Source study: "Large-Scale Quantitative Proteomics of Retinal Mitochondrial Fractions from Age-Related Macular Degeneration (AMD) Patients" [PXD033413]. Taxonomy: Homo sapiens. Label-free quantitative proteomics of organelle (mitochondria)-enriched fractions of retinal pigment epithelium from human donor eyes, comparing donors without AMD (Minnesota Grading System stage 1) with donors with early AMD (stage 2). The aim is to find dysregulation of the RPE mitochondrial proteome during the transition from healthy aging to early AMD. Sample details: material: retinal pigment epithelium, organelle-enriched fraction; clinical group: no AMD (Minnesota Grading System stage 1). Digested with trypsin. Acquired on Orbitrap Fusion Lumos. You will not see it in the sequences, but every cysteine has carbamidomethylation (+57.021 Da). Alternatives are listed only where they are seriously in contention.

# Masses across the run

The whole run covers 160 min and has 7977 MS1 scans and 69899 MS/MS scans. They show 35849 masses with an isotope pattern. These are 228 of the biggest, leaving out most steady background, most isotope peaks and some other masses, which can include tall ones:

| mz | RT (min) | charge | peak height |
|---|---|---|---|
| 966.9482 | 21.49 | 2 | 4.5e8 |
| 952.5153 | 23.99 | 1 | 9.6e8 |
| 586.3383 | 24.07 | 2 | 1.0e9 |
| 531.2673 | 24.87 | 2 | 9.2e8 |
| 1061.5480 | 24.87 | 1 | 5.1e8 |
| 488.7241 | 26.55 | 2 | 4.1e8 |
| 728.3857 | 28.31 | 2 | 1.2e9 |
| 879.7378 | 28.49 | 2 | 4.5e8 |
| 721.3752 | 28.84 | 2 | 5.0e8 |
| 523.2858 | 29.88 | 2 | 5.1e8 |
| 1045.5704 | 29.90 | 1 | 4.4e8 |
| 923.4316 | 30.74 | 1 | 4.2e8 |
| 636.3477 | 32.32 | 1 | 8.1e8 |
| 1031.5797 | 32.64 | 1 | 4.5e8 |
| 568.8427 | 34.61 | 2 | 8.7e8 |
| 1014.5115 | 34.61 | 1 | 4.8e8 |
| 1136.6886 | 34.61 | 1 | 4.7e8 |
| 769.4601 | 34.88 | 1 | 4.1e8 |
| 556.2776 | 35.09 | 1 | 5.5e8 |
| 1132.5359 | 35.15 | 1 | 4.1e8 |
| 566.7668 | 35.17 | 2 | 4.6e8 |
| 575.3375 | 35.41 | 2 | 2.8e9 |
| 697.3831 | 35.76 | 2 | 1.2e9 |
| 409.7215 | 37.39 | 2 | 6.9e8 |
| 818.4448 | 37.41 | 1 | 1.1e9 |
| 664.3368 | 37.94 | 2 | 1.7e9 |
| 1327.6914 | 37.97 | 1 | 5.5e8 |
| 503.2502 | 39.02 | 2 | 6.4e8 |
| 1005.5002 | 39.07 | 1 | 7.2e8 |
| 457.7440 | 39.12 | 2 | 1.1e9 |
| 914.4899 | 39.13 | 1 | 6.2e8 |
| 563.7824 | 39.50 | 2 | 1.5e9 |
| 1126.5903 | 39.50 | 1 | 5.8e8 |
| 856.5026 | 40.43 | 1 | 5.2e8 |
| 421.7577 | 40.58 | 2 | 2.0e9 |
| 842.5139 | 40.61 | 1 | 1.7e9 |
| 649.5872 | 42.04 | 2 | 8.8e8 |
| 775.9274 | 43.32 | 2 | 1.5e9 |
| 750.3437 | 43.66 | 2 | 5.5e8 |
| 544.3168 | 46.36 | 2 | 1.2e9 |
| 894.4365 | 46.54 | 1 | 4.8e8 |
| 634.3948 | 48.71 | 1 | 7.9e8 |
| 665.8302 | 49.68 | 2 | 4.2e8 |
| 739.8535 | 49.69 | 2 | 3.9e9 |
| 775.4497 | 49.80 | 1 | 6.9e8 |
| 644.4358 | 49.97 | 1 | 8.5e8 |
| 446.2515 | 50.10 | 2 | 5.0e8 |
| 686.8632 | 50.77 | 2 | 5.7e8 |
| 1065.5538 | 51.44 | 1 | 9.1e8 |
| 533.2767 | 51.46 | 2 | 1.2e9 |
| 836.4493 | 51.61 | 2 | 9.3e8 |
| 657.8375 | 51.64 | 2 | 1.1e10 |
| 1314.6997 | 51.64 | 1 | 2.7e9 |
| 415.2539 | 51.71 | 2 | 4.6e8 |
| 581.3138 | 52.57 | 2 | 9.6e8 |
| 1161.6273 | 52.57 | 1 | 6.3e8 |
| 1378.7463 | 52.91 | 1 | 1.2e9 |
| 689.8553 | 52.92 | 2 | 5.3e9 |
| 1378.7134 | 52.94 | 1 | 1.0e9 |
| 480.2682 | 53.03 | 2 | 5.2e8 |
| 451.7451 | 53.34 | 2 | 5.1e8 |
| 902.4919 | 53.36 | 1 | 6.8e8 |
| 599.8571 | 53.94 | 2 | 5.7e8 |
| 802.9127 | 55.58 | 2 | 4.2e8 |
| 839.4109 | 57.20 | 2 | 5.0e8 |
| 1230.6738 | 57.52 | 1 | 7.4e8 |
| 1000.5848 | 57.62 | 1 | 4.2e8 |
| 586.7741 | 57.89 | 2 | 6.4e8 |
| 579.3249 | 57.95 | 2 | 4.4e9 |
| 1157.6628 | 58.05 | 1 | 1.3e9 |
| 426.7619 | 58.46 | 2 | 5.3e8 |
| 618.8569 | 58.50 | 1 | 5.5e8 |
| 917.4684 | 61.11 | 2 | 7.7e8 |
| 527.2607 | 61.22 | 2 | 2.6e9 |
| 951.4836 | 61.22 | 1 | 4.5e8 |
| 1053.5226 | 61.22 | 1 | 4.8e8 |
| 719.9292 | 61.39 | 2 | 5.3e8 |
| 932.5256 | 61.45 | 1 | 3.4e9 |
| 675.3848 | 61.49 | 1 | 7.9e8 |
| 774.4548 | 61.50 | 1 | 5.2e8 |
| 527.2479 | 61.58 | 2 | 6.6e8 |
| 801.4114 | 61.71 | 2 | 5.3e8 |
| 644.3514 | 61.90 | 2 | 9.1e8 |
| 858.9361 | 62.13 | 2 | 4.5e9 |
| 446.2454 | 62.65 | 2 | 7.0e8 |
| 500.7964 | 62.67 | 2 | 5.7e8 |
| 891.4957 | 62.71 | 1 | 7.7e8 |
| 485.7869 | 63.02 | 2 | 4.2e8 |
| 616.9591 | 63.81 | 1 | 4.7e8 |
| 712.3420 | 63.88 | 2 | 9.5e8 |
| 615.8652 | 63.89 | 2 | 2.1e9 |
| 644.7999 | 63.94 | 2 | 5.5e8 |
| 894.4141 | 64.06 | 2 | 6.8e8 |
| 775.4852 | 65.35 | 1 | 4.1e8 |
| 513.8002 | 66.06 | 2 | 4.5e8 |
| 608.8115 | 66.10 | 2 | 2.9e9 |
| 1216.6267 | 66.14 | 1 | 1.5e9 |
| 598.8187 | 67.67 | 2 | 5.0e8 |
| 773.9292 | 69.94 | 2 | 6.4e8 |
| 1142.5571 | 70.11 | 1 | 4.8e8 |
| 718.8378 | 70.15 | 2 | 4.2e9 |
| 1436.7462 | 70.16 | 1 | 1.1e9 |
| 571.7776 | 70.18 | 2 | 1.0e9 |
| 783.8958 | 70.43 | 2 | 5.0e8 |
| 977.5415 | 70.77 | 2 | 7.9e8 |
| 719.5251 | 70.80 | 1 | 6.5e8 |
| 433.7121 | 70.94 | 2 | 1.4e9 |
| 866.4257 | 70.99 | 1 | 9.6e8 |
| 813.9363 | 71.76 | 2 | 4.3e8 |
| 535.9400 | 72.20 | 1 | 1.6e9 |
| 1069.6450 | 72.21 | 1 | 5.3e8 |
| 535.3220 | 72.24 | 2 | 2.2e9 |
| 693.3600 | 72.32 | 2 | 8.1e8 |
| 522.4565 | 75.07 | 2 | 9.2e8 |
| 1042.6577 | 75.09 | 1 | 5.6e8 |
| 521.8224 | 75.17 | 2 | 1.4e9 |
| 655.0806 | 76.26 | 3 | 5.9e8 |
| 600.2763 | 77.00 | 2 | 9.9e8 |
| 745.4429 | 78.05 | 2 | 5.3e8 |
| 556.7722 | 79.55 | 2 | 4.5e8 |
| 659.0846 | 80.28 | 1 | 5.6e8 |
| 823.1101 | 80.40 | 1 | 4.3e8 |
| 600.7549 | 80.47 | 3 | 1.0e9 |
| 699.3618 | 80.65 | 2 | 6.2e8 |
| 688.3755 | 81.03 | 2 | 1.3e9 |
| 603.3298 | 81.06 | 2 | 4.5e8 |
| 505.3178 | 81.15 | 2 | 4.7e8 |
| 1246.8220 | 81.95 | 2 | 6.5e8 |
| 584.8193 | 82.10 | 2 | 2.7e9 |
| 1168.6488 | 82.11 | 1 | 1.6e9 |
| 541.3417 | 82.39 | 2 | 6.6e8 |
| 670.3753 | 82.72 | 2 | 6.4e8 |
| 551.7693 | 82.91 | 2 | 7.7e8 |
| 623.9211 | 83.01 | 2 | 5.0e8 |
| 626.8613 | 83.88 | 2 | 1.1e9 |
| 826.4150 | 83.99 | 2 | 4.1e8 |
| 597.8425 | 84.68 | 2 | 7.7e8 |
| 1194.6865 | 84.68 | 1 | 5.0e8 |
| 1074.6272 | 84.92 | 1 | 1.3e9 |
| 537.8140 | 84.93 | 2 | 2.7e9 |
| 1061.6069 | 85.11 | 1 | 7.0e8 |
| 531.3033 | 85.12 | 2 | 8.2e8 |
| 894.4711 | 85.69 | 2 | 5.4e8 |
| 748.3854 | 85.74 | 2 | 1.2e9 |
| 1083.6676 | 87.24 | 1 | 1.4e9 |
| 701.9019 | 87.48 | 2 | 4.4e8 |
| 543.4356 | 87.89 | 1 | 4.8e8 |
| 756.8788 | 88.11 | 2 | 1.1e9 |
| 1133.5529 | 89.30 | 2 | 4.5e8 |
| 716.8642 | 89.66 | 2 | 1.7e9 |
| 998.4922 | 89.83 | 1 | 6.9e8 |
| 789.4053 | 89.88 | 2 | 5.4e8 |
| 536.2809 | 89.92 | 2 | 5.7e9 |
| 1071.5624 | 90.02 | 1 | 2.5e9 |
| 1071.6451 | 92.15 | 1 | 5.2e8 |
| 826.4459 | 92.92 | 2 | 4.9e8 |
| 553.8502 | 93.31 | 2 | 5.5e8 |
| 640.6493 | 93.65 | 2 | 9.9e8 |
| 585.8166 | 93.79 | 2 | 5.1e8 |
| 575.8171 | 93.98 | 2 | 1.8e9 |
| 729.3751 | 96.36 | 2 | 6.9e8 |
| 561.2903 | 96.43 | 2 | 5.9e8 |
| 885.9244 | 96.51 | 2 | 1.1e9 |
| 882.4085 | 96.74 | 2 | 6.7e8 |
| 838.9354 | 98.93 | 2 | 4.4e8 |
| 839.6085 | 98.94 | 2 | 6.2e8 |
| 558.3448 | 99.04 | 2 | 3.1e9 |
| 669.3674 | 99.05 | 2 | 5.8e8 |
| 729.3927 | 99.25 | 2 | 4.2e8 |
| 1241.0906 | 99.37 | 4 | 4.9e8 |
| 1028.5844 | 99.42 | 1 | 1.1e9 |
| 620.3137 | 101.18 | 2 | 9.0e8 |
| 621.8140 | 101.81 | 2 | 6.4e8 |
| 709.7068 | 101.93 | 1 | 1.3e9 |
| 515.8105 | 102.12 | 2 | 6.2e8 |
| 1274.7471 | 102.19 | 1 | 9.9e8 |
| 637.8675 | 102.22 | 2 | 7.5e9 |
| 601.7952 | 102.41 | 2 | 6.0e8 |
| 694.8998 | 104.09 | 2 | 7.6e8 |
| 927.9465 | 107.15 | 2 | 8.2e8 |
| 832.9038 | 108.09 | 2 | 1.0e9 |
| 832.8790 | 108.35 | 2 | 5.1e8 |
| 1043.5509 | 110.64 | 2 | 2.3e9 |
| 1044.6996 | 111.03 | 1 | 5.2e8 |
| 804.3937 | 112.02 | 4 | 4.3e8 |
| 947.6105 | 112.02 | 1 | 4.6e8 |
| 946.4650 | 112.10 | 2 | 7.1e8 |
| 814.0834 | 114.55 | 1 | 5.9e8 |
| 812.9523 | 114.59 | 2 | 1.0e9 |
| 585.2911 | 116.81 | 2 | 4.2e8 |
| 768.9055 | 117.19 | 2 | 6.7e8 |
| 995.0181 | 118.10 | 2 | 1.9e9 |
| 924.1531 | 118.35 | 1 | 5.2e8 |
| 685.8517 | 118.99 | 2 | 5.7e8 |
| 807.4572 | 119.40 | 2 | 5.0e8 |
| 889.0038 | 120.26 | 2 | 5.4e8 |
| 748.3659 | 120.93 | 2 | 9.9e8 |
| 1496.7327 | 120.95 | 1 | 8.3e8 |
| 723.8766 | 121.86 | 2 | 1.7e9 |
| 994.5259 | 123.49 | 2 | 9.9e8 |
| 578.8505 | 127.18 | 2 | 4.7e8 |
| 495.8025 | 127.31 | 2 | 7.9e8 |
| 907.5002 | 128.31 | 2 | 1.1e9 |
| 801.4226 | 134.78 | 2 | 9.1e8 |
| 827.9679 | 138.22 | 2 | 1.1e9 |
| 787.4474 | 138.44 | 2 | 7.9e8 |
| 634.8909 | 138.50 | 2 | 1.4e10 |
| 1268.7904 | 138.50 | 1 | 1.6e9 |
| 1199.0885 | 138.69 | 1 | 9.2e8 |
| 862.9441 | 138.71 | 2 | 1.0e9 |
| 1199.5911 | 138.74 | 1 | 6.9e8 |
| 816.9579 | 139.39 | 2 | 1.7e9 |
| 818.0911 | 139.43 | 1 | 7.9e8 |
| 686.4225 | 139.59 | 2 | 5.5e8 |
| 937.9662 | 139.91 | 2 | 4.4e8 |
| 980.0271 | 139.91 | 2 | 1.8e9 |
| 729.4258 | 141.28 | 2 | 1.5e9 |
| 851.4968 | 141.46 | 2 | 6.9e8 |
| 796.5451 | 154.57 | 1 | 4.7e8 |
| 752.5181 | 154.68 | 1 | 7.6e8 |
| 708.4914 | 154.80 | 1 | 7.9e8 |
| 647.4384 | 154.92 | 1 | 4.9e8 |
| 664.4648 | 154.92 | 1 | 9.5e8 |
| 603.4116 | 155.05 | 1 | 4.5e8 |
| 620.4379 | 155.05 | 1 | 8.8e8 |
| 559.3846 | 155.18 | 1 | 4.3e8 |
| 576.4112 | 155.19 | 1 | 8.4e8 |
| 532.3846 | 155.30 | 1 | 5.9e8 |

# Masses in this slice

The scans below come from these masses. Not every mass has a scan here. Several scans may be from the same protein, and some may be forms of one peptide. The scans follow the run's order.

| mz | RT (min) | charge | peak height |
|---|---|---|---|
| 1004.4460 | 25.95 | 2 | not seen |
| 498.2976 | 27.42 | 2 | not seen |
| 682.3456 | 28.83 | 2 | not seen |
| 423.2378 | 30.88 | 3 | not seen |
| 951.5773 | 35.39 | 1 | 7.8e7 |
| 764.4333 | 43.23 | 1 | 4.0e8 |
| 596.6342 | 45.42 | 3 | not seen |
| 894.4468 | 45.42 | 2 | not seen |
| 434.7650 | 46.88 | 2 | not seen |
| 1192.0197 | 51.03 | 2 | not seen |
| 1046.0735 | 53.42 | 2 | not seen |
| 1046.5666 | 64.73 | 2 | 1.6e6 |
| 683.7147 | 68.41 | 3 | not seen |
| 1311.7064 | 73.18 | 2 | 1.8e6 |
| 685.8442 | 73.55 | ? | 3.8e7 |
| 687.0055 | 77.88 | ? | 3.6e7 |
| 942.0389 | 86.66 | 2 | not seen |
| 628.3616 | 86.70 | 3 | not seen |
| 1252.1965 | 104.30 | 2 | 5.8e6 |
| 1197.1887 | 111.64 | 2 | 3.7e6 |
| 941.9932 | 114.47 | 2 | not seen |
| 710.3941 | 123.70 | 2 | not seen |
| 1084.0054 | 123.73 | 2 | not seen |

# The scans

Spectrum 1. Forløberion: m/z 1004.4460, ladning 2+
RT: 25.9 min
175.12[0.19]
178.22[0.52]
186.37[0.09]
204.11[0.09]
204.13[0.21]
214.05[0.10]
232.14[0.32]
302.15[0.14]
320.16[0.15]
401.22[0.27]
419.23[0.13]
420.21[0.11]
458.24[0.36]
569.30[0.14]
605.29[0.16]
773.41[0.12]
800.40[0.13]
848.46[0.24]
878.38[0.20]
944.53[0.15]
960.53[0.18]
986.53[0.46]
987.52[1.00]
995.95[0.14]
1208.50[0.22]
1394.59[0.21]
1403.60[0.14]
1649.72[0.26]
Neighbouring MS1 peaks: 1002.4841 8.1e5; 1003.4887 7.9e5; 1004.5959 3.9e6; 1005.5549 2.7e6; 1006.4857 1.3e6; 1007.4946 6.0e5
Fragment annotation: y2+ (204.13) | y4+ (420.21) | y6+ (605.29) | y9+ (878.38) | y12+ (1208.50) | y13+ (1394.59) | y16+ (1649.72) | b7+ (800.40) | b13+ (1403.60) | prec-NH3++ (995.95)
Assignment: KTEPSAWSQDTGDANTN[Deamidated]GK
Chance of being right: 75%
Other contenders: KTEPSAWSQDTGDAN[Deamidated]TNGK (prob. 15%)
The doubt is over which residue is modified.

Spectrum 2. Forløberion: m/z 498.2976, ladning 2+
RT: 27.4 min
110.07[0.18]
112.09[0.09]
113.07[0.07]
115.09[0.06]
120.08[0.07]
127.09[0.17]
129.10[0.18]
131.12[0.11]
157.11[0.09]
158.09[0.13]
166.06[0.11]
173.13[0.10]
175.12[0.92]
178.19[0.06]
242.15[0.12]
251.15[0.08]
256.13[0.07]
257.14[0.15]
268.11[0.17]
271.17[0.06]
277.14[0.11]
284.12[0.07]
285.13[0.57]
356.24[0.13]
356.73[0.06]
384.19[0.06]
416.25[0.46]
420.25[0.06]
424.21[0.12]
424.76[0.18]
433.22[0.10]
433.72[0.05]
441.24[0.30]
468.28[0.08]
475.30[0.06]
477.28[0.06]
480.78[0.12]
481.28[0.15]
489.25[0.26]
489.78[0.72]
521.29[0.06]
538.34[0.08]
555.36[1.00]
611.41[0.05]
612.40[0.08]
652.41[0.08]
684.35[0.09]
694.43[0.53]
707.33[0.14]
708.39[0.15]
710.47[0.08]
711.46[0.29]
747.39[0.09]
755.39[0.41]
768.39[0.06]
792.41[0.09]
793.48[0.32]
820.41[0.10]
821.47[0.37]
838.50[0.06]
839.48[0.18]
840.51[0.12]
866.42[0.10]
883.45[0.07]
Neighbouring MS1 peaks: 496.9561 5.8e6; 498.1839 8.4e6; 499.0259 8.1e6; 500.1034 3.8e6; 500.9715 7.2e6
Fragment annotation: y1+ (175.12) | y5+ (555.36) | y6+ (711.46) | y6++ (356.24) | y7++ (424.76) | b2+ (285.13) | b3+ (441.24) | b6+ (708.39) | y1-H2O+ (157.11) | y1-NH3+ (158.09) | y2-NH3+ (271.17) | y5-NH3+ (538.34) | y6-NH3+ (694.43) | y7-NH3++ (416.25) | b3-NH3+ (424.21) | a2+ (257.14) | prec-NH3++ (489.78) | immonium H (110.07) | immonium R-NH3 (112.09) | immonium F (120.08)
Assignment: FHRPIGLR
Chance of being right: 99%

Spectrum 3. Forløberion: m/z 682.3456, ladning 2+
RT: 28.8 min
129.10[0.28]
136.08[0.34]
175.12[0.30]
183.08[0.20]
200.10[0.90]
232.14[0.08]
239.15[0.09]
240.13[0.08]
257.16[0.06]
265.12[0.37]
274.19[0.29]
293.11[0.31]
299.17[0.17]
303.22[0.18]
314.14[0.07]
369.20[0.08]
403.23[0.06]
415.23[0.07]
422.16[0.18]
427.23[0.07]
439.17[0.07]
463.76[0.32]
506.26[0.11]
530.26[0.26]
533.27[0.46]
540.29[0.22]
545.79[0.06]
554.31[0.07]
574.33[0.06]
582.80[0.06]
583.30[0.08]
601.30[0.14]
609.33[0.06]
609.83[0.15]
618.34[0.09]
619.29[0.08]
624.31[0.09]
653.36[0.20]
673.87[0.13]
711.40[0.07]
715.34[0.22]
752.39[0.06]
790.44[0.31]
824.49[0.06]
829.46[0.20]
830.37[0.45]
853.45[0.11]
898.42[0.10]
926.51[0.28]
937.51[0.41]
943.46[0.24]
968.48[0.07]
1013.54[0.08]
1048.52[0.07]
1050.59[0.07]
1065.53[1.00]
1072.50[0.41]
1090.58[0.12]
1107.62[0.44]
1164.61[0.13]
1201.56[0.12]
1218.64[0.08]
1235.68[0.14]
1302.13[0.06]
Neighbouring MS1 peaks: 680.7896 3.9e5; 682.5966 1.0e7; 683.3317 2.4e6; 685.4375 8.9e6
Fragment annotation: y1+ (175.12) | y2+ (232.14) | y3+ (369.20) | y4+ (506.26) | y6+ (752.39) | y7+ (853.45) | y7++ (427.23) | y8+ (968.48) | y9+ (1065.53) | y9++ (533.27) | y10+ (1164.61) | y10++ (582.80) | b2+ (200.10) | b3+ (299.17) | y9-NH3+ (1048.52) | b2-NH3+ (183.08) | internal PDT (314.14) | y10++ isotope (583.30)
Assignment: AQVPDTVFHHGR
Chance of being right: 99%
Apparently also in the isolation window: KQGIFHIHEVR (2+), giving b2+ (257.16) | y2+ (274.19) | y3+ (403.23) | y4+ (540.29) | b6+ (711.40) | y6+ (790.44) | y7+ (937.51) | y8+ (1050.59) | b9+ (1090.58) | y9+ (1107.62)

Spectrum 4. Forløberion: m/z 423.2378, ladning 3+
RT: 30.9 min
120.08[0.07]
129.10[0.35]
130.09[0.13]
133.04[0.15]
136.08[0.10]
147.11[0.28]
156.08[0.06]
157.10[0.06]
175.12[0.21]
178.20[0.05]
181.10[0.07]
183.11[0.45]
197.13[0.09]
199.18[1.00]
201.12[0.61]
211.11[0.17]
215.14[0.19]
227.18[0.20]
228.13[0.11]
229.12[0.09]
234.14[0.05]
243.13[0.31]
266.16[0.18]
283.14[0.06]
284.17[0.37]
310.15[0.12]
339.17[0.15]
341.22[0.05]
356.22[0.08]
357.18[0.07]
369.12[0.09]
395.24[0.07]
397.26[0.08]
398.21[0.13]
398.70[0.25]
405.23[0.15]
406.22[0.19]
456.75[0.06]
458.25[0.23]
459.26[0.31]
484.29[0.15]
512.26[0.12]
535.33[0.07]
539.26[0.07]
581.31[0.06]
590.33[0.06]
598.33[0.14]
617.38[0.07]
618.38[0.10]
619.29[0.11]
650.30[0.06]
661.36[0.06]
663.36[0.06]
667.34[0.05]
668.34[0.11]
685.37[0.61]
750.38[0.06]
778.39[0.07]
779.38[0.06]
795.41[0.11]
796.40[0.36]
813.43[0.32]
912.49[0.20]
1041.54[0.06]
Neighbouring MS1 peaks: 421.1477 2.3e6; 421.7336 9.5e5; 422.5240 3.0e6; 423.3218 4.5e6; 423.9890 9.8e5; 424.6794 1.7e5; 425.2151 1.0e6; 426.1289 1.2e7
Fragment annotation: y1+ (147.11) | y2+ (284.17) | y3+ (397.26) | y4+ (484.29) | y5+ (598.33) | y6+ (685.37) | y7+ (813.43) | y8+ (912.49) | y8++ (456.75) | y9+ (1041.54) | b2+ (227.18) | b3+ (356.22) | y1-H2O+ (129.10) | y1-NH3+ (130.09) | y2-H2O+ (266.16) | y5-NH3+ (581.31) | y6-NH3+ (668.34) | y7-H2O+ (795.41) | y7-NH3+ (796.40) | y7-H2O++ (398.21) | y7-NH3++ (398.70) | y9-H2O++ (512.26) | a2+ (199.18) | internal SL-H2O (183.11) | internal SL (201.12) | internal EV-H2O (211.11) | internal IE-CO (215.14) | internal VQ (228.13) | internal EV (229.12) | internal IE (243.13) | internal EVQ-H2O (339.17) | internal EVQ (357.18)
Assignment: LIEVQSNSLHK
Chance of being right: 99%

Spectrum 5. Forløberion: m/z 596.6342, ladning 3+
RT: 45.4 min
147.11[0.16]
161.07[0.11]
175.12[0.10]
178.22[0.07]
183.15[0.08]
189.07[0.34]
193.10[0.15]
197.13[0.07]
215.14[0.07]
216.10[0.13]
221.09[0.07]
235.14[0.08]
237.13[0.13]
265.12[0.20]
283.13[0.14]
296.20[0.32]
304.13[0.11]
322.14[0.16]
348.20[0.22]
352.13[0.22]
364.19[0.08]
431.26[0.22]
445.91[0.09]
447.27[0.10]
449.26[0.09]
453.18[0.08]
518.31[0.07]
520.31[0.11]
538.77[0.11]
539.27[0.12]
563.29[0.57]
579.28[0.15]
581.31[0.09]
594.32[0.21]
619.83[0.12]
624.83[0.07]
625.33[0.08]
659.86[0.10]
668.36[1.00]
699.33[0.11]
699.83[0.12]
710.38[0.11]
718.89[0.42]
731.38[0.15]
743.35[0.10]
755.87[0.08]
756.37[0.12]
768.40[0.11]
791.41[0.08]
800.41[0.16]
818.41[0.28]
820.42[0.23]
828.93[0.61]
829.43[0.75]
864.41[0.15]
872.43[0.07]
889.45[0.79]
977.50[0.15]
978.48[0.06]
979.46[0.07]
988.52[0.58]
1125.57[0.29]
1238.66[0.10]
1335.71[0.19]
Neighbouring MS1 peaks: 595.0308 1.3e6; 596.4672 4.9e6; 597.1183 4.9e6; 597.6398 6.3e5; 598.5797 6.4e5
Fragment annotation: y1+ (147.11) | y4+ (431.26) | y5+ (594.32) | y6+ (731.38) | y7+ (818.41) | y8+ (889.45) | y9+ (988.52) | y10+ (1125.57) | y10++ (563.29) | y11+ (1238.66) | y11++ (619.83) | y12+ (1335.71) | y12++ (668.36) | y13++ (718.89) | y14++ (800.41) | y15++ (828.93) | b2+ (189.07) | b3+ (352.13) | b4+ (453.18) | y8-NH3+ (872.43) | y13-NH3++ (710.38) | y14-H2O++ (791.41) | a2+ (161.07) | internal GY-CO (193.10) | internal GY (221.09) | internal YT (265.12) | internal GYT-H2O (304.13) | internal GYT (322.14) | internal PLH (348.20) | internal PLHV (447.27) | internal PLHVA (518.31) | y15++ isotope (829.43)
Assignment: MGYTPLHVASHYGNIK
Chance of being right: 99%

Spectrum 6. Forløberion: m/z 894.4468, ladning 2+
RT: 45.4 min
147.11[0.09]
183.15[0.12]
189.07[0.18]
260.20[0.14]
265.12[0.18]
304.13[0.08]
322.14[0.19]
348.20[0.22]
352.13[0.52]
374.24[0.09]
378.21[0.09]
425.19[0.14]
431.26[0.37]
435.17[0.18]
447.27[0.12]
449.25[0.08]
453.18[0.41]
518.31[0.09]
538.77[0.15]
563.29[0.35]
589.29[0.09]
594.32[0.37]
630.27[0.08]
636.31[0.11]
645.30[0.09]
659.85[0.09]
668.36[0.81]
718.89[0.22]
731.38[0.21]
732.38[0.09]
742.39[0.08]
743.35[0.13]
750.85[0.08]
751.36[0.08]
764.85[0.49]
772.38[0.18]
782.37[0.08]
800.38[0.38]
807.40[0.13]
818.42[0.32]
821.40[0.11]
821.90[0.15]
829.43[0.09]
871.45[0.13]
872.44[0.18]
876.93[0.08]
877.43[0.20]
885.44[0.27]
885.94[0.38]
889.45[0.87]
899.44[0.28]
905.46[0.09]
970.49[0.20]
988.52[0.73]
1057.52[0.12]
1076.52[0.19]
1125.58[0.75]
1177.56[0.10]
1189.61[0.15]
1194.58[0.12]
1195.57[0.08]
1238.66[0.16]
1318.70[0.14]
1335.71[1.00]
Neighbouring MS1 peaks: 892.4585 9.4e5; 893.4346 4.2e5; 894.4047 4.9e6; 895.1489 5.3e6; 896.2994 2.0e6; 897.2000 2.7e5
Same neutral mass as scan 5, at another charge and at about the same time. The peaks in common include scan 5's y8+, y9+, y10+, y10++, y11+, y12+, y12++ and y13++.
Fragment annotation: y1+ (147.11) | y2+ (260.20) | y3+ (374.24) | y4+ (431.26) | y5+ (594.32) | y6+ (731.38) | y7+ (818.42) | y8+ (889.45) | y9+ (988.52) | y10+ (1125.58) | y10++ (563.29) | y11+ (1238.66) | y12+ (1335.71) | y12++ (668.36) | y13++ (718.89) | b2+ (189.07) | b3+ (352.13) | b4+ (453.18) | b7+ (800.38) | b8+ (899.44) | b9+ (970.49) | b10+ (1057.52) | b11+ (1194.58) | b14++ (764.85) | b15++ (821.40) | y8-H2O+ (871.45) | y12-NH3+ (1318.70) | y12-NH3++ (659.85) | b4-H2O+ (435.17) | b6-H2O+ (645.30) | b7-H2O+ (782.37) | a4+ (425.19) | a7+ (772.38) | prec-H2O++ (885.44) | prec-NH3++ (885.94) | internal YT (265.12) | internal GYT-H2O (304.13) | internal GYT (322.14) | internal PLH (348.20) | internal PLHV (447.27) | internal TPLH (449.25) | internal PLHVA (518.31) | b15++ isotope (821.90)
Assignment: MGYTPLHVASHYGNIK
Chance of being right: 99%

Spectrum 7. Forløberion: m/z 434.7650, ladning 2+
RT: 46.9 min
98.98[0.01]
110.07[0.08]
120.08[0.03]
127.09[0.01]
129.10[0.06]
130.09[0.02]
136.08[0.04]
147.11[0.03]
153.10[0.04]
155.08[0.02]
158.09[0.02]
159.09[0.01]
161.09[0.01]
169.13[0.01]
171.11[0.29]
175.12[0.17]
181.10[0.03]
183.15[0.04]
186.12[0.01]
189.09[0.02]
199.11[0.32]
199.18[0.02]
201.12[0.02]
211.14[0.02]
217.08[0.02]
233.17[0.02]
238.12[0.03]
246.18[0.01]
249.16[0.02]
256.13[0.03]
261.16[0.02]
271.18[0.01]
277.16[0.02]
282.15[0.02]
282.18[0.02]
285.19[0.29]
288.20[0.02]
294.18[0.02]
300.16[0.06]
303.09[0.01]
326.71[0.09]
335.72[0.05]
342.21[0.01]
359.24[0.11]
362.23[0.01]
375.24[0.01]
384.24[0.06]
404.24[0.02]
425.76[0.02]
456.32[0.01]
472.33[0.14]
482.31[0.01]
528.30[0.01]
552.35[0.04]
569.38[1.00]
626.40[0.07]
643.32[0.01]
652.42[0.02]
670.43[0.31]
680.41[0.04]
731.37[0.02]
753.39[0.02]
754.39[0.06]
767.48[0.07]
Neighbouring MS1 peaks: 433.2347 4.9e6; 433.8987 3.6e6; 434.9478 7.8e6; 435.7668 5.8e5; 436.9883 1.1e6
Fragment annotation: y1+ (175.12) | y2+ (288.20) | y3+ (359.24) | y4+ (472.33) | y5+ (569.38) | y5++ (285.19) | y6+ (670.43) | y6++ (335.72) | y7+ (767.48) | y7++ (384.24) | b2+ (199.11) | b3+ (300.16) | y1-NH3+ (158.09) | y2-NH3+ (271.18) | y3-NH3+ (342.21) | y5-NH3+ (552.35) | y6-H2O+ (652.42) | y6-H2O++ (326.71) | y7-H2O++ (375.24) | b2-H2O+ (181.10) | b3-H2O+ (282.15) | a2+ (171.11) | prec-H2O++ (425.76) | internal PL-CO (183.15) | internal PL (211.14) | internal PLA (282.18)
Assignment: TPTPLALR
Chance of being right: 99%

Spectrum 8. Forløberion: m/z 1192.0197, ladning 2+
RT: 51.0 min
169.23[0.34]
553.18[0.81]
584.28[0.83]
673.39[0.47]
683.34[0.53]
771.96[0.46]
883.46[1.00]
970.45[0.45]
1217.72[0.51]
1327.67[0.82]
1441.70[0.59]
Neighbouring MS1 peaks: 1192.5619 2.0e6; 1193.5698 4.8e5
Fragment annotation: y5+ (584.28) | y8+ (883.46) | y13+ (1441.70) | b6-H2O+ (553.18)
Assignment: [Gln->pyro-Glu]-QDDATGAGQDSENEVSLVSGHQR
Chance of being right: 60%

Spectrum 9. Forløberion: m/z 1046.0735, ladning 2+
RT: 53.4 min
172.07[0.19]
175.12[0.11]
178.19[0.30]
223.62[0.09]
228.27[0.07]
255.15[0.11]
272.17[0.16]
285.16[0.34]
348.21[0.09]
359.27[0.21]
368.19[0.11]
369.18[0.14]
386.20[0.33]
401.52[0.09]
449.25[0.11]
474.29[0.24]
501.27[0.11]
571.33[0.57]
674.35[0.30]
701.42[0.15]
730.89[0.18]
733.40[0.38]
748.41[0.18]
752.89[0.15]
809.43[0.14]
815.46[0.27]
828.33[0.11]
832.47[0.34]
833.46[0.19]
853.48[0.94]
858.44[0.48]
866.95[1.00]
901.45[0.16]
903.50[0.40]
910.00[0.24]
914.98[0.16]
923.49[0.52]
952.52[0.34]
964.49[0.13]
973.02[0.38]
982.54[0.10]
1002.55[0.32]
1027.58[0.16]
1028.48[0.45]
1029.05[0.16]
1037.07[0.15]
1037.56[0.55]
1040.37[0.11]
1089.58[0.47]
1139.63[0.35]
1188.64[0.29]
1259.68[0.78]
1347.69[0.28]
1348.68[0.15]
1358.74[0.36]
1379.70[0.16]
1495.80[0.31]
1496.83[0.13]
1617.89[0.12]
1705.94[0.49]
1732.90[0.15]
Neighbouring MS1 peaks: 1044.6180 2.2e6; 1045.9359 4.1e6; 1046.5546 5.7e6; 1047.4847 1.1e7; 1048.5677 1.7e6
Fragment annotation: y3+ (359.27) | y4+ (474.29) | y6+ (701.42) | y7+ (815.46) | y8+ (952.52) | y9+ (1089.58) | y10+ (1188.64) | y11+ (1259.68) | y12+ (1358.74) | y13+ (1495.80) | y13++ (748.41) | y15+ (1705.94) | y15++ (853.48) | b2+ (172.07) | b3+ (285.16) | b4+ (386.20) | b7+ (733.40) | b8+ (832.47) | b9+ (903.50) | b11+ (1139.63) | b14++ (752.89) | b15++ (809.43) | b16+ (1732.90) | b16++ (866.95) | b17++ (923.49) | b18++ (973.02) | b4-H2O+ (368.19) | b4-NH3+ (369.18) | b16-NH3++ (858.44) | b17-NH3++ (914.98) | prec-H2O++ (1037.07) | prec-NH3++ (1037.56) | internal PLH (348.21) | internal TPLH (449.25)
Assignment: NGLTPLHVAVHHNNLDIVK
Chance of being right: 99%

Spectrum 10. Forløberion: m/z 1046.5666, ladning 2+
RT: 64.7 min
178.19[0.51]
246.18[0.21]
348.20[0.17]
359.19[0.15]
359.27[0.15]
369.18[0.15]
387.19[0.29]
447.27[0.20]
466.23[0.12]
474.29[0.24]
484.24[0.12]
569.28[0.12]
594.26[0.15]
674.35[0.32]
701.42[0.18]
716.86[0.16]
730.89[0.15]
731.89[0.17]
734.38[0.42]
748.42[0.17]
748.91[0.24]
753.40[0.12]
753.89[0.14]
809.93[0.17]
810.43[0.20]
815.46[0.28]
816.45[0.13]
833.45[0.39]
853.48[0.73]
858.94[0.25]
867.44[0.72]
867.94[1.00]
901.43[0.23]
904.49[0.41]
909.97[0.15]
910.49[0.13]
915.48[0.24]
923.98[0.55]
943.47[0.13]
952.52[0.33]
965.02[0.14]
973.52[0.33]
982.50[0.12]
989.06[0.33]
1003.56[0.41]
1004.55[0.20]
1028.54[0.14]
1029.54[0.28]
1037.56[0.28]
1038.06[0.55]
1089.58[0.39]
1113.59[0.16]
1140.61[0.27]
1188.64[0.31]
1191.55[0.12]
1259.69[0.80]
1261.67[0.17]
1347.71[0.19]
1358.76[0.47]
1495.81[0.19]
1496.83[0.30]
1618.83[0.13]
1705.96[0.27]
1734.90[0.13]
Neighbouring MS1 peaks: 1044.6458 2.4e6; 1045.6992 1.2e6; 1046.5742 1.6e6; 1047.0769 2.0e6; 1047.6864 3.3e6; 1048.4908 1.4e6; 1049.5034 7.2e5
Relative to scan 9, the neutral mass is about 0.99 Da heavier. Shared peaks include that scan's y9+, y10+, y11+, y12+, y13+, y13++, y15+ and y15++. Shifted by that mass: scan 9's b4+ to 387.19, b7+ to 734.38, b8+ to 833.45, b9+ to 904.49, b11+ to 1140.61.
Fragment annotation: y2+ (246.18) | y3+ (359.27) | y4+ (474.29) | y6+ (701.42) | y7+ (815.46) | y8+ (952.52) | y9+ (1089.58) | y10+ (1188.64) | y11+ (1259.69) | y12+ (1358.76) | y13+ (1495.81) | y13++ (748.42) | y15+ (1705.96) | y15++ (853.48) | y18++ (989.06) | b4+ (387.19) | b5+ (484.24) | b7+ (734.38) | b8+ (833.45) | b9+ (904.49) | b10+ (1003.56) | b11+ (1140.61) | b15+ (1618.83) | b15++ (809.93) | b16++ (867.44) | b17++ (923.98) | b18++ (973.52) | b4-H2O+ (369.18) | b5-H2O+ (466.23) | b16-NH3++ (858.94) | b17-NH3++ (915.48) | a4+ (359.19) | prec-H2O++ (1037.56) | prec-NH3++ (1038.06) | internal PLH (348.20) | internal PLHV (447.27) | b15++ isotope (810.43) | b16++ isotope (867.94) | y13+ isotope (1496.83)
Assignment: N[Deamidated]GLTPLHVAVHHNNLDIVK
Chance of being right: 99%

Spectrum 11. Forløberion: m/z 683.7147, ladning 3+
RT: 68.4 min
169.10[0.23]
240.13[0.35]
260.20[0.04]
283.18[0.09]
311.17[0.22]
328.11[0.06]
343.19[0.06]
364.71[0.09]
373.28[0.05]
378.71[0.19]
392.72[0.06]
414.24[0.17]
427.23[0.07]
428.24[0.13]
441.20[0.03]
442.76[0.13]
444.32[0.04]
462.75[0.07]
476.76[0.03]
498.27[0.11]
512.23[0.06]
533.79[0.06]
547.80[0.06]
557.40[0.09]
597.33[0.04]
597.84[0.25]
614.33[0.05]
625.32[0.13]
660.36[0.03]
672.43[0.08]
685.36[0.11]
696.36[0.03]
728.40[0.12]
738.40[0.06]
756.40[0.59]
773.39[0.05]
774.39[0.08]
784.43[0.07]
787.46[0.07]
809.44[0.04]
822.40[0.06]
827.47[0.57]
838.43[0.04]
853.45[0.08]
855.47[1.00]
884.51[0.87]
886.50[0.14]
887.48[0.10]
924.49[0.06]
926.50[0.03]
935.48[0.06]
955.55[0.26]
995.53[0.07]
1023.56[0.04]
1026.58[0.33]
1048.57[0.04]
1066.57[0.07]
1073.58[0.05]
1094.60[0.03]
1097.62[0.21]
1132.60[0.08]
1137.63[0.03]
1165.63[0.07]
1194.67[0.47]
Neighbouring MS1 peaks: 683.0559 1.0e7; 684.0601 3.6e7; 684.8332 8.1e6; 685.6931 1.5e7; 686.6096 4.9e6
Fragment annotation: y2+ (260.20) | y3+ (373.28) | y4+ (444.32) | y5+ (557.40) | y6+ (672.43) | y7+ (787.46) | y8+ (884.51) | y8++ (442.76) | y9+ (955.55) | y10+ (1026.58) | y11+ (1097.62) | y12+ (1194.67) | y12++ (597.84) | b5+ (614.33) | b6+ (685.36) | b6++ (343.19) | b7+ (756.40) | b7++ (378.71) | b8+ (855.47) | b8++ (428.24) | b9++ (476.76) | b10+ (1023.56) | b11+ (1094.60) | b11++ (547.80) | b12+ (1165.63) | y17-H2O++ (809.44) | a7+ (728.40) | a8+ (827.47) | a12+ (1137.63) | internal PA (169.10) | internal PAA (240.13) | internal PAAA (311.17) | internal PDD (328.11) | internal PDDL (441.20) | internal PDDLA (512.23) | internal PDDLAL (625.32)
Assignment: KREEAAAVPAAAPDDLALLK
Chance of being right: 99%

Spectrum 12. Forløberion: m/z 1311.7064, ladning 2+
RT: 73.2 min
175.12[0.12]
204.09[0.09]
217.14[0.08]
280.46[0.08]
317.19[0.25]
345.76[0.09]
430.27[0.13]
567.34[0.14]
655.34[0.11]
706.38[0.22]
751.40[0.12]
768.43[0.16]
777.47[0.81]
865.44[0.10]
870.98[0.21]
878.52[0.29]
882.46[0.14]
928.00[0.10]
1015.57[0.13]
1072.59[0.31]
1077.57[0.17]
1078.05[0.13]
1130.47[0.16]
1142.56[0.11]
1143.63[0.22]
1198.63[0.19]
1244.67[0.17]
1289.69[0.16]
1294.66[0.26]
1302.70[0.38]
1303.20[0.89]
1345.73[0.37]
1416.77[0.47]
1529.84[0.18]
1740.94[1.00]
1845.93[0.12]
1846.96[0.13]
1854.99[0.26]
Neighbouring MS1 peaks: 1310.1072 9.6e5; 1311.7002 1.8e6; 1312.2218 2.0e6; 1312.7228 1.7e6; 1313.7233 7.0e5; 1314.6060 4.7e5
Fragment annotation: y1+ (175.12) | y3+ (317.19) | y4+ (430.27) | y5+ (567.34) | y7+ (777.47) | y8+ (878.52) | y9+ (1015.57) | y10+ (1072.59) | y11+ (1143.63) | y12+ (1244.67) | y13+ (1345.73) | y14+ (1416.77) | y15+ (1529.84) | y17+ (1740.94) | y17++ (870.98) | y18+ (1854.99) | y18++ (928.00) | y21++ (1077.57) | y23++ (1198.63) | b7+ (768.43) | b8+ (882.46) | b18+ (1845.93) | b7-NH3+ (751.40) | b8-NH3+ (865.44) | prec-H2O++ (1302.70) | prec-NH3++ (1303.20)
Assignment: LLLENNANPNLATTAGHTPLHIAAR
Chance of being right: 99%

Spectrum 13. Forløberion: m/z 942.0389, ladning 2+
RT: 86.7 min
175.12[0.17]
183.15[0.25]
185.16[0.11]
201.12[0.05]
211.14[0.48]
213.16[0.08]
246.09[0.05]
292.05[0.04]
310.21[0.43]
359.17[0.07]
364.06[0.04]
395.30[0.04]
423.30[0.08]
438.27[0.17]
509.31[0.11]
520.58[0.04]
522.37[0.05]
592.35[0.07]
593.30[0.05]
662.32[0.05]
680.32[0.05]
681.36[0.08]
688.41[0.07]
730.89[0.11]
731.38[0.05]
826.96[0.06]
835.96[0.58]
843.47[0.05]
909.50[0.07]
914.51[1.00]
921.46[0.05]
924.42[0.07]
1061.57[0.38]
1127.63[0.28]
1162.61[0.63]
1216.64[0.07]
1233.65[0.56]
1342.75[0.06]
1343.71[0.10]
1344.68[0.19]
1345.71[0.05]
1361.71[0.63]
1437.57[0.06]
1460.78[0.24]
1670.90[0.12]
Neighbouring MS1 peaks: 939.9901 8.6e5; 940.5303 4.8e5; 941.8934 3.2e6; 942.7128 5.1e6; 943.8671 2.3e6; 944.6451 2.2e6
Fragment annotation: y1+ (175.12) | y6+ (688.41) | y8+ (914.51) | y9+ (1061.57) | y10+ (1162.61) | y11+ (1233.65) | y12+ (1361.71) | y12++ (681.36) | y13+ (1460.78) | y13++ (730.89) | y15+ (1670.90) | y15++ (835.96) | b2+ (213.16) | b3+ (310.21) | b4+ (423.30) | b5+ (522.37) | y11-NH3+ (1216.64) | y12-H2O+ (1343.71) | y12-NH3+ (1344.68) | y15-H2O++ (826.96) | a2+ (185.16) | a4+ (395.30) | internal PL-CO (183.15) | internal VT (201.12) | internal PL (211.14) | internal PLVQ (438.27) | internal PLVQA (509.31)
Assignment: LVPLVQATFPENAVTKR
Chance of being right: 99%

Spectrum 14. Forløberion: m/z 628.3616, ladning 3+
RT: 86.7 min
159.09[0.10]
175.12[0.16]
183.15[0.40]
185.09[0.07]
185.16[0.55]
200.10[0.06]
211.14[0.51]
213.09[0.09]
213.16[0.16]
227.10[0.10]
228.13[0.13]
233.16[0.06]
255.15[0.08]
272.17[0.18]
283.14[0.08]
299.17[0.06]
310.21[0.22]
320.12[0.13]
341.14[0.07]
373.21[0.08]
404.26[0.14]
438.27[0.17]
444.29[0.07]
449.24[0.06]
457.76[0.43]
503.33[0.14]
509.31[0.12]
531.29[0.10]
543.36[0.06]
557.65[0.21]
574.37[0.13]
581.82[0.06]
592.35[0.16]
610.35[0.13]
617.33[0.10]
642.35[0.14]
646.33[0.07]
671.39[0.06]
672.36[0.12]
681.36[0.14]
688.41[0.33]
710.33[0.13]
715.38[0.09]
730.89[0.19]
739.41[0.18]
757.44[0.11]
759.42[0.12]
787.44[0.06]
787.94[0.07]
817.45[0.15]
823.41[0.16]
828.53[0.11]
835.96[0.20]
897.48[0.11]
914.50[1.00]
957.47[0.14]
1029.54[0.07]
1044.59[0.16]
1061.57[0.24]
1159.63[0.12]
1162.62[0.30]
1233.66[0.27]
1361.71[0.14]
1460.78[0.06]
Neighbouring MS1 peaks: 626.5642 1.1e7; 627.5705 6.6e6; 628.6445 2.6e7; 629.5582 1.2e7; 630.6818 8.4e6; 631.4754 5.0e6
The same neutral mass as scan 13, at another charge and at about the same time. Recurring here: scan 13's y9+, y10+, y11+, y12+, y12++, y13+, y13++ and y15++.
Fragment annotation: y1+ (175.12) | y3+ (404.26) | y4+ (503.33) | y5+ (574.37) | y6+ (688.41) | y7+ (817.45) | y8+ (914.50) | y8++ (457.76) | y9+ (1061.57) | y9++ (531.29) | y10+ (1162.62) | y10++ (581.82) | y11+ (1233.66) | y11++ (617.33) | y12+ (1361.71) | y12++ (681.36) | y13+ (1460.78) | y13++ (730.89) | y14++ (787.44) | y15++ (835.96) | y15+++ (557.65) | b2+ (213.16) | b3+ (310.21) | y6-NH3+ (671.39) | y8-NH3+ (897.48) | y8-NH3++ (449.24) | y12-H2O++ (672.36) | a2+ (185.16) | internal PL-CO (183.15) | internal QA (200.10) | internal PL (211.14) | internal PE (227.10) | internal VQ (228.13) | internal VQA (299.17) | internal PEN (341.14) | internal PLVQ (438.27) | internal PLVQA (509.31) | internal PLVQAT (610.35) | y14++ isotope (787.94)
Assignment: LVPLVQATFPENAVTKR
Chance of being right: 99%

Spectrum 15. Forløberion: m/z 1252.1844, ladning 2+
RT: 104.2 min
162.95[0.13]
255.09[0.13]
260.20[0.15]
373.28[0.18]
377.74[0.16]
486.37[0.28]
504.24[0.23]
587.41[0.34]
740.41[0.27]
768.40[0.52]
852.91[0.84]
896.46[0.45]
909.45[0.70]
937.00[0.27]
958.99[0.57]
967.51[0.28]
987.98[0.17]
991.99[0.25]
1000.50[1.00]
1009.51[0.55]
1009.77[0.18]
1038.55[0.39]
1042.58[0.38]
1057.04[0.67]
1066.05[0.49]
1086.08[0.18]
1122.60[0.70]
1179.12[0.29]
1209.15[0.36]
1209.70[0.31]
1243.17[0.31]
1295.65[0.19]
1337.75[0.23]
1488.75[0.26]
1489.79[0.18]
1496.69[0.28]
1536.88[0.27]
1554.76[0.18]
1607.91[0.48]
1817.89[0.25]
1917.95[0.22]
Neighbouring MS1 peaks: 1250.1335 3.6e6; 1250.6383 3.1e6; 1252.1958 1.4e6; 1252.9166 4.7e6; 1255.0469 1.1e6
Fragment annotation: y2+ (260.20) | y3+ (373.28) | y4+ (486.37) | y5+ (587.41) | y11+ (1209.70) | y12+ (1337.75) | y14+ (1536.88) | y15+ (1607.91) | y17++ (937.00) | b7+ (768.40) | b8+ (896.46) | b9+ (967.51) | b10+ (1038.55) | b14+ (1488.75) | b16++ (852.91) | b17+ (1817.89) | b17++ (909.45) | b18++ (958.99) | b19++ (1009.51) | b20++ (1066.05) | b21++ (1122.60) | b22++ (1179.12) | b19-H2O++ (1000.50) | b20-H2O++ (1057.04) | a7+ (740.41) | prec-H2O++ (1243.17)
Assignment: LGYSPLHQAAQQGHTDIVTLLLK
Chance of being right: 99%

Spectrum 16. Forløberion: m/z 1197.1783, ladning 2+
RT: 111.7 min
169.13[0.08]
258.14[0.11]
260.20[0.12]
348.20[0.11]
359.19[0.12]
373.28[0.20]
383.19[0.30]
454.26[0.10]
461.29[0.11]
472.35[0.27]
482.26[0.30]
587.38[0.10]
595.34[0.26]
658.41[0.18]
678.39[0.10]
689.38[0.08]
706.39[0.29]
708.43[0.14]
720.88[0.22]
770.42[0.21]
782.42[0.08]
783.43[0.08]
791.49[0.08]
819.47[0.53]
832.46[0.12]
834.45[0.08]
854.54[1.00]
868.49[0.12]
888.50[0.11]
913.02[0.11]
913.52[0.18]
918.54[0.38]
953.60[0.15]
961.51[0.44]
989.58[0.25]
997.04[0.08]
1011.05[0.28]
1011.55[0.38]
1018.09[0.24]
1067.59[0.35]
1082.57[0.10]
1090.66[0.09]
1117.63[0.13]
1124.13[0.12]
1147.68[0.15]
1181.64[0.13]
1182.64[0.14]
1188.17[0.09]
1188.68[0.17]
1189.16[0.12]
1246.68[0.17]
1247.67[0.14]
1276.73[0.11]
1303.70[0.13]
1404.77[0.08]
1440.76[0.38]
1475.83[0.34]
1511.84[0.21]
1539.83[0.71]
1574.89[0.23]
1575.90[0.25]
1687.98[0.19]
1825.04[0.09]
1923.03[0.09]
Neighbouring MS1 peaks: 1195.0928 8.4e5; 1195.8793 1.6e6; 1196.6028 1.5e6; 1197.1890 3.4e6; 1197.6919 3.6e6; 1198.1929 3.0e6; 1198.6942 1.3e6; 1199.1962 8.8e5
Fragment annotation: y2+ (260.20) | y3+ (373.28) | y4+ (472.35) | y5+ (587.38) | y6+ (658.41) | y8+ (854.54) | y9+ (953.60) | y10+ (1090.66) | y11+ (1147.68) | y12+ (1276.73) | y13+ (1404.77) | y14+ (1475.83) | y15+ (1574.89) | y16+ (1687.98) | y17+ (1825.04) | y17++ (913.02) | y19++ (1018.09) | b3+ (258.14) | b4+ (359.19) | b7+ (706.39) | b8+ (819.47) | b9+ (918.54) | b10+ (989.58) | b11+ (1117.63) | b12+ (1246.68) | b13+ (1303.70) | b14+ (1440.76) | b14++ (720.88) | b15+ (1539.83) | b15++ (770.42) | b17++ (868.49) | b19++ (961.51) | b20++ (1011.05) | b21++ (1067.59) | b22++ (1124.13) | a7+ (678.39) | a15+ (1511.84) | prec-H2O++ (1188.17) | prec-NH3++ (1188.68) | internal PLH (348.20) | internal PVAD (383.19) | internal PLHL (461.29) | internal PVADV (482.26) | internal PVADVL (595.34) | y17++ isotope (913.52) | b20++ isotope (1011.55) | y15+ isotope (1575.90)
Assignment: SGLTPLHLVAQEGHVPVADVLIK
Chance of being right: 99%

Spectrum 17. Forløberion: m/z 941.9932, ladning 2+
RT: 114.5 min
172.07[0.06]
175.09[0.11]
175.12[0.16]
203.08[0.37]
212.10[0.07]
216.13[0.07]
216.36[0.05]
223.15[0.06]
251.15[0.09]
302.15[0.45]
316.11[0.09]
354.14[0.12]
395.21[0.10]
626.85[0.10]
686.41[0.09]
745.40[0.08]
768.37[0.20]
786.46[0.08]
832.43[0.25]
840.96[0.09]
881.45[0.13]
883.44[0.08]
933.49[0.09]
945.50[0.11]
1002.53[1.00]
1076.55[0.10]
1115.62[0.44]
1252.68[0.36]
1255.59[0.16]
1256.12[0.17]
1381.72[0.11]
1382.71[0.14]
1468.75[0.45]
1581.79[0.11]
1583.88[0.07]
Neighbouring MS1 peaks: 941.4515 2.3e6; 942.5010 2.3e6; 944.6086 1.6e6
Fragment annotation: y1+ (175.12) | y6+ (745.40) | y7+ (832.43) | y9+ (1002.53) | y10+ (1115.62) | y11+ (1252.68) | y12+ (1381.72) | y13+ (1468.75) | y15++ (840.96) | b2+ (203.08) | b3+ (302.15) | b7+ (768.37) | b8+ (881.45) | a2+ (175.09) | prec-NH3++ (933.49) | internal HL-CO (223.15) | internal HL (251.15) | internal SEH (354.14)
Assignment: MAVISEHLGLSWAELAR
Chance of being right: 99%

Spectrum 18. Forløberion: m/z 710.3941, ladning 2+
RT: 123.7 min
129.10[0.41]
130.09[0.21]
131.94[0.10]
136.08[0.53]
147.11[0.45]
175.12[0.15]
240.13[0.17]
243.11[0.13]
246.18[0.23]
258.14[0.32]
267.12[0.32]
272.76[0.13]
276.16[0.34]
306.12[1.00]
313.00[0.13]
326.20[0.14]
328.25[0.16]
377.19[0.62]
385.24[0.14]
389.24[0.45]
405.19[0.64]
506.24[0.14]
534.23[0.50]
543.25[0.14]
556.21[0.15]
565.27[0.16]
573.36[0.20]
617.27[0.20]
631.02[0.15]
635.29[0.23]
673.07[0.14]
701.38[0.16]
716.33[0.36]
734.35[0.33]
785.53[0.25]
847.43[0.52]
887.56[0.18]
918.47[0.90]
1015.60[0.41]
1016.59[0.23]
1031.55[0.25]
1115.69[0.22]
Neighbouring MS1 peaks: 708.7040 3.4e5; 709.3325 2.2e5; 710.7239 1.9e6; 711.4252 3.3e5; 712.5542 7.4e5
Fragment annotation: y1+ (147.11) | y2+ (276.16) | y3+ (389.24) | y5+ (573.36) | y7+ (785.53) | y9+ (1015.60) | b3+ (306.12) | b4+ (405.19) | b5+ (534.23) | b6+ (635.29) | b7+ (734.35) | b8+ (847.43) | b9+ (918.47) | b10+ (1031.55) | y1-H2O+ (129.10) | y1-NH3+ (130.09) | y2-H2O+ (258.14) | b6-H2O+ (617.27) | b7-H2O+ (716.33) | a4+ (377.19) | prec-H2O++ (701.38)
Assignment: [Glu->pyro-Glu]-EGHVETVLALLEK
Chance of being right: 75%

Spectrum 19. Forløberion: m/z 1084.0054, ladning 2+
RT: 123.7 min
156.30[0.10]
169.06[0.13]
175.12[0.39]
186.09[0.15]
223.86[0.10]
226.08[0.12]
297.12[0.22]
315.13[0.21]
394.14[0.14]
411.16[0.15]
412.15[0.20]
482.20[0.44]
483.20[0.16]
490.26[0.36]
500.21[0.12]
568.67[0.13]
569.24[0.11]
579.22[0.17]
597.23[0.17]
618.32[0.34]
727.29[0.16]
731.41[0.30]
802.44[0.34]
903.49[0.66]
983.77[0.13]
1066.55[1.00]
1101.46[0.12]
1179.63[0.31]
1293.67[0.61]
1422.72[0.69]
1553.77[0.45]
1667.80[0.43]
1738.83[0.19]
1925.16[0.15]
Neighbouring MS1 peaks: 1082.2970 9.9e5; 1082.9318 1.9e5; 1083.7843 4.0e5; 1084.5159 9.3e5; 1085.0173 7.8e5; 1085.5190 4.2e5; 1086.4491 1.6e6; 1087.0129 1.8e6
Fragment annotation: y1+ (175.12) | y4+ (490.26) | y5+ (618.32) | y6+ (731.41) | y7+ (802.44) | y8+ (903.49) | y9+ (1066.55) | y10+ (1179.63) | y11+ (1293.67) | y12+ (1422.72) | y13+ (1553.77) | y14+ (1667.80) | y15+ (1738.83) | b3+ (315.13) | b5+ (500.21) | b10+ (1101.46) | b2-H2O+ (169.06) | b3-H2O+ (297.12) | b4-H2O+ (411.16) | b4-NH3+ (412.15) | b5-H2O+ (482.20) | b6-NH3+ (597.23) | b7-H2O+ (727.29) | internal GQ (186.09)
Assignment: EGQNANMENLYTALQSIDR
Chance of being right: 99%

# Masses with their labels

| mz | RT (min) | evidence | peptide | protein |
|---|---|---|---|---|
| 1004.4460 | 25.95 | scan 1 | KTEPSAWSQDTGDANTN[Deamidated]GK (site uncertain) | MTDH |
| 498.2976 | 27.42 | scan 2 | FHRPIGLR | ANK1 |
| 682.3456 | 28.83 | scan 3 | AQVPDTVFHHGR | MYRF |
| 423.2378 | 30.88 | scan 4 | LIEVQSNSLHK | ERMP1 |
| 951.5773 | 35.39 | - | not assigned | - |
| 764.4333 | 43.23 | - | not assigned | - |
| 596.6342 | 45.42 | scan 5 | MGYTPLHVASHYGNIK | ANK1 |
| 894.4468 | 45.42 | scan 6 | MGYTPLHVASHYGNIK | ANK1 |
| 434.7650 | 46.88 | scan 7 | TPTPLALR | ANK1 |
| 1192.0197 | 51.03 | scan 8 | [Gln->pyro-Glu]-QDDATGAGQDSENEVSLVSGHQR (uncertain) | ANK1, if the peptide is right |
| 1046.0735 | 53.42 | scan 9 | NGLTPLHVAVHHNNLDIVK | ANK1 |
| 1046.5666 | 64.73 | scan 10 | N[Deamidated]GLTPLHVAVHHNNLDIVK | ANK1 |
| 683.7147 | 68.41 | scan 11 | KREEAAAVPAAAPDDLALLK | MTDH |
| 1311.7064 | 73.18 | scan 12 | LLLENNANPNLATTAGHTPLHIAAR | ANK1 |
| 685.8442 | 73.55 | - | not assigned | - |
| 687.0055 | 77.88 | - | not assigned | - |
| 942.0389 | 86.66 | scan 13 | LVPLVQATFPENAVTKR | ANK1 |
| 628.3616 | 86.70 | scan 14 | LVPLVQATFPENAVTKR | ANK1 |
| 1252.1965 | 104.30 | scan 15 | LGYSPLHQAAQQGHTDIVTLLLK | ANK1 |
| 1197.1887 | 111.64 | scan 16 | SGLTPLHLVAQEGHVPVADVLIK | ANK1 |
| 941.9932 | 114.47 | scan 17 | MAVISEHLGLSWAELAR | ANK1 |
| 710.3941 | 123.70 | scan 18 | [Glu->pyro-Glu]-EGHVETVLALLEK (uncertain) | ANK1, if the peptide is right |
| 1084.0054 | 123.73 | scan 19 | EGQNANMENLYTALQSIDR | ANK1 |

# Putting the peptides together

- Scans 1 and 11: 2 peptides of Protein LYRIC (MTDH, Q86UE4). These scans cover residues 88-107 and 316-334 of its 582 residues.
- Scans 2, 5, 6, 7, 9, 10, 12, 13, 14, 15, 16, 17 and 19: 10 peptides of Ankyrin-1 (ANK1, P16157). These scans cover residues 488-512, 568-586, 667-689, 700-715, 733-755, 1087-1103, 1141-1148, 1378-1385, 1407-1423 and 1458-1476 of its 1881 residues. Scans 8 and 18 may belong here too.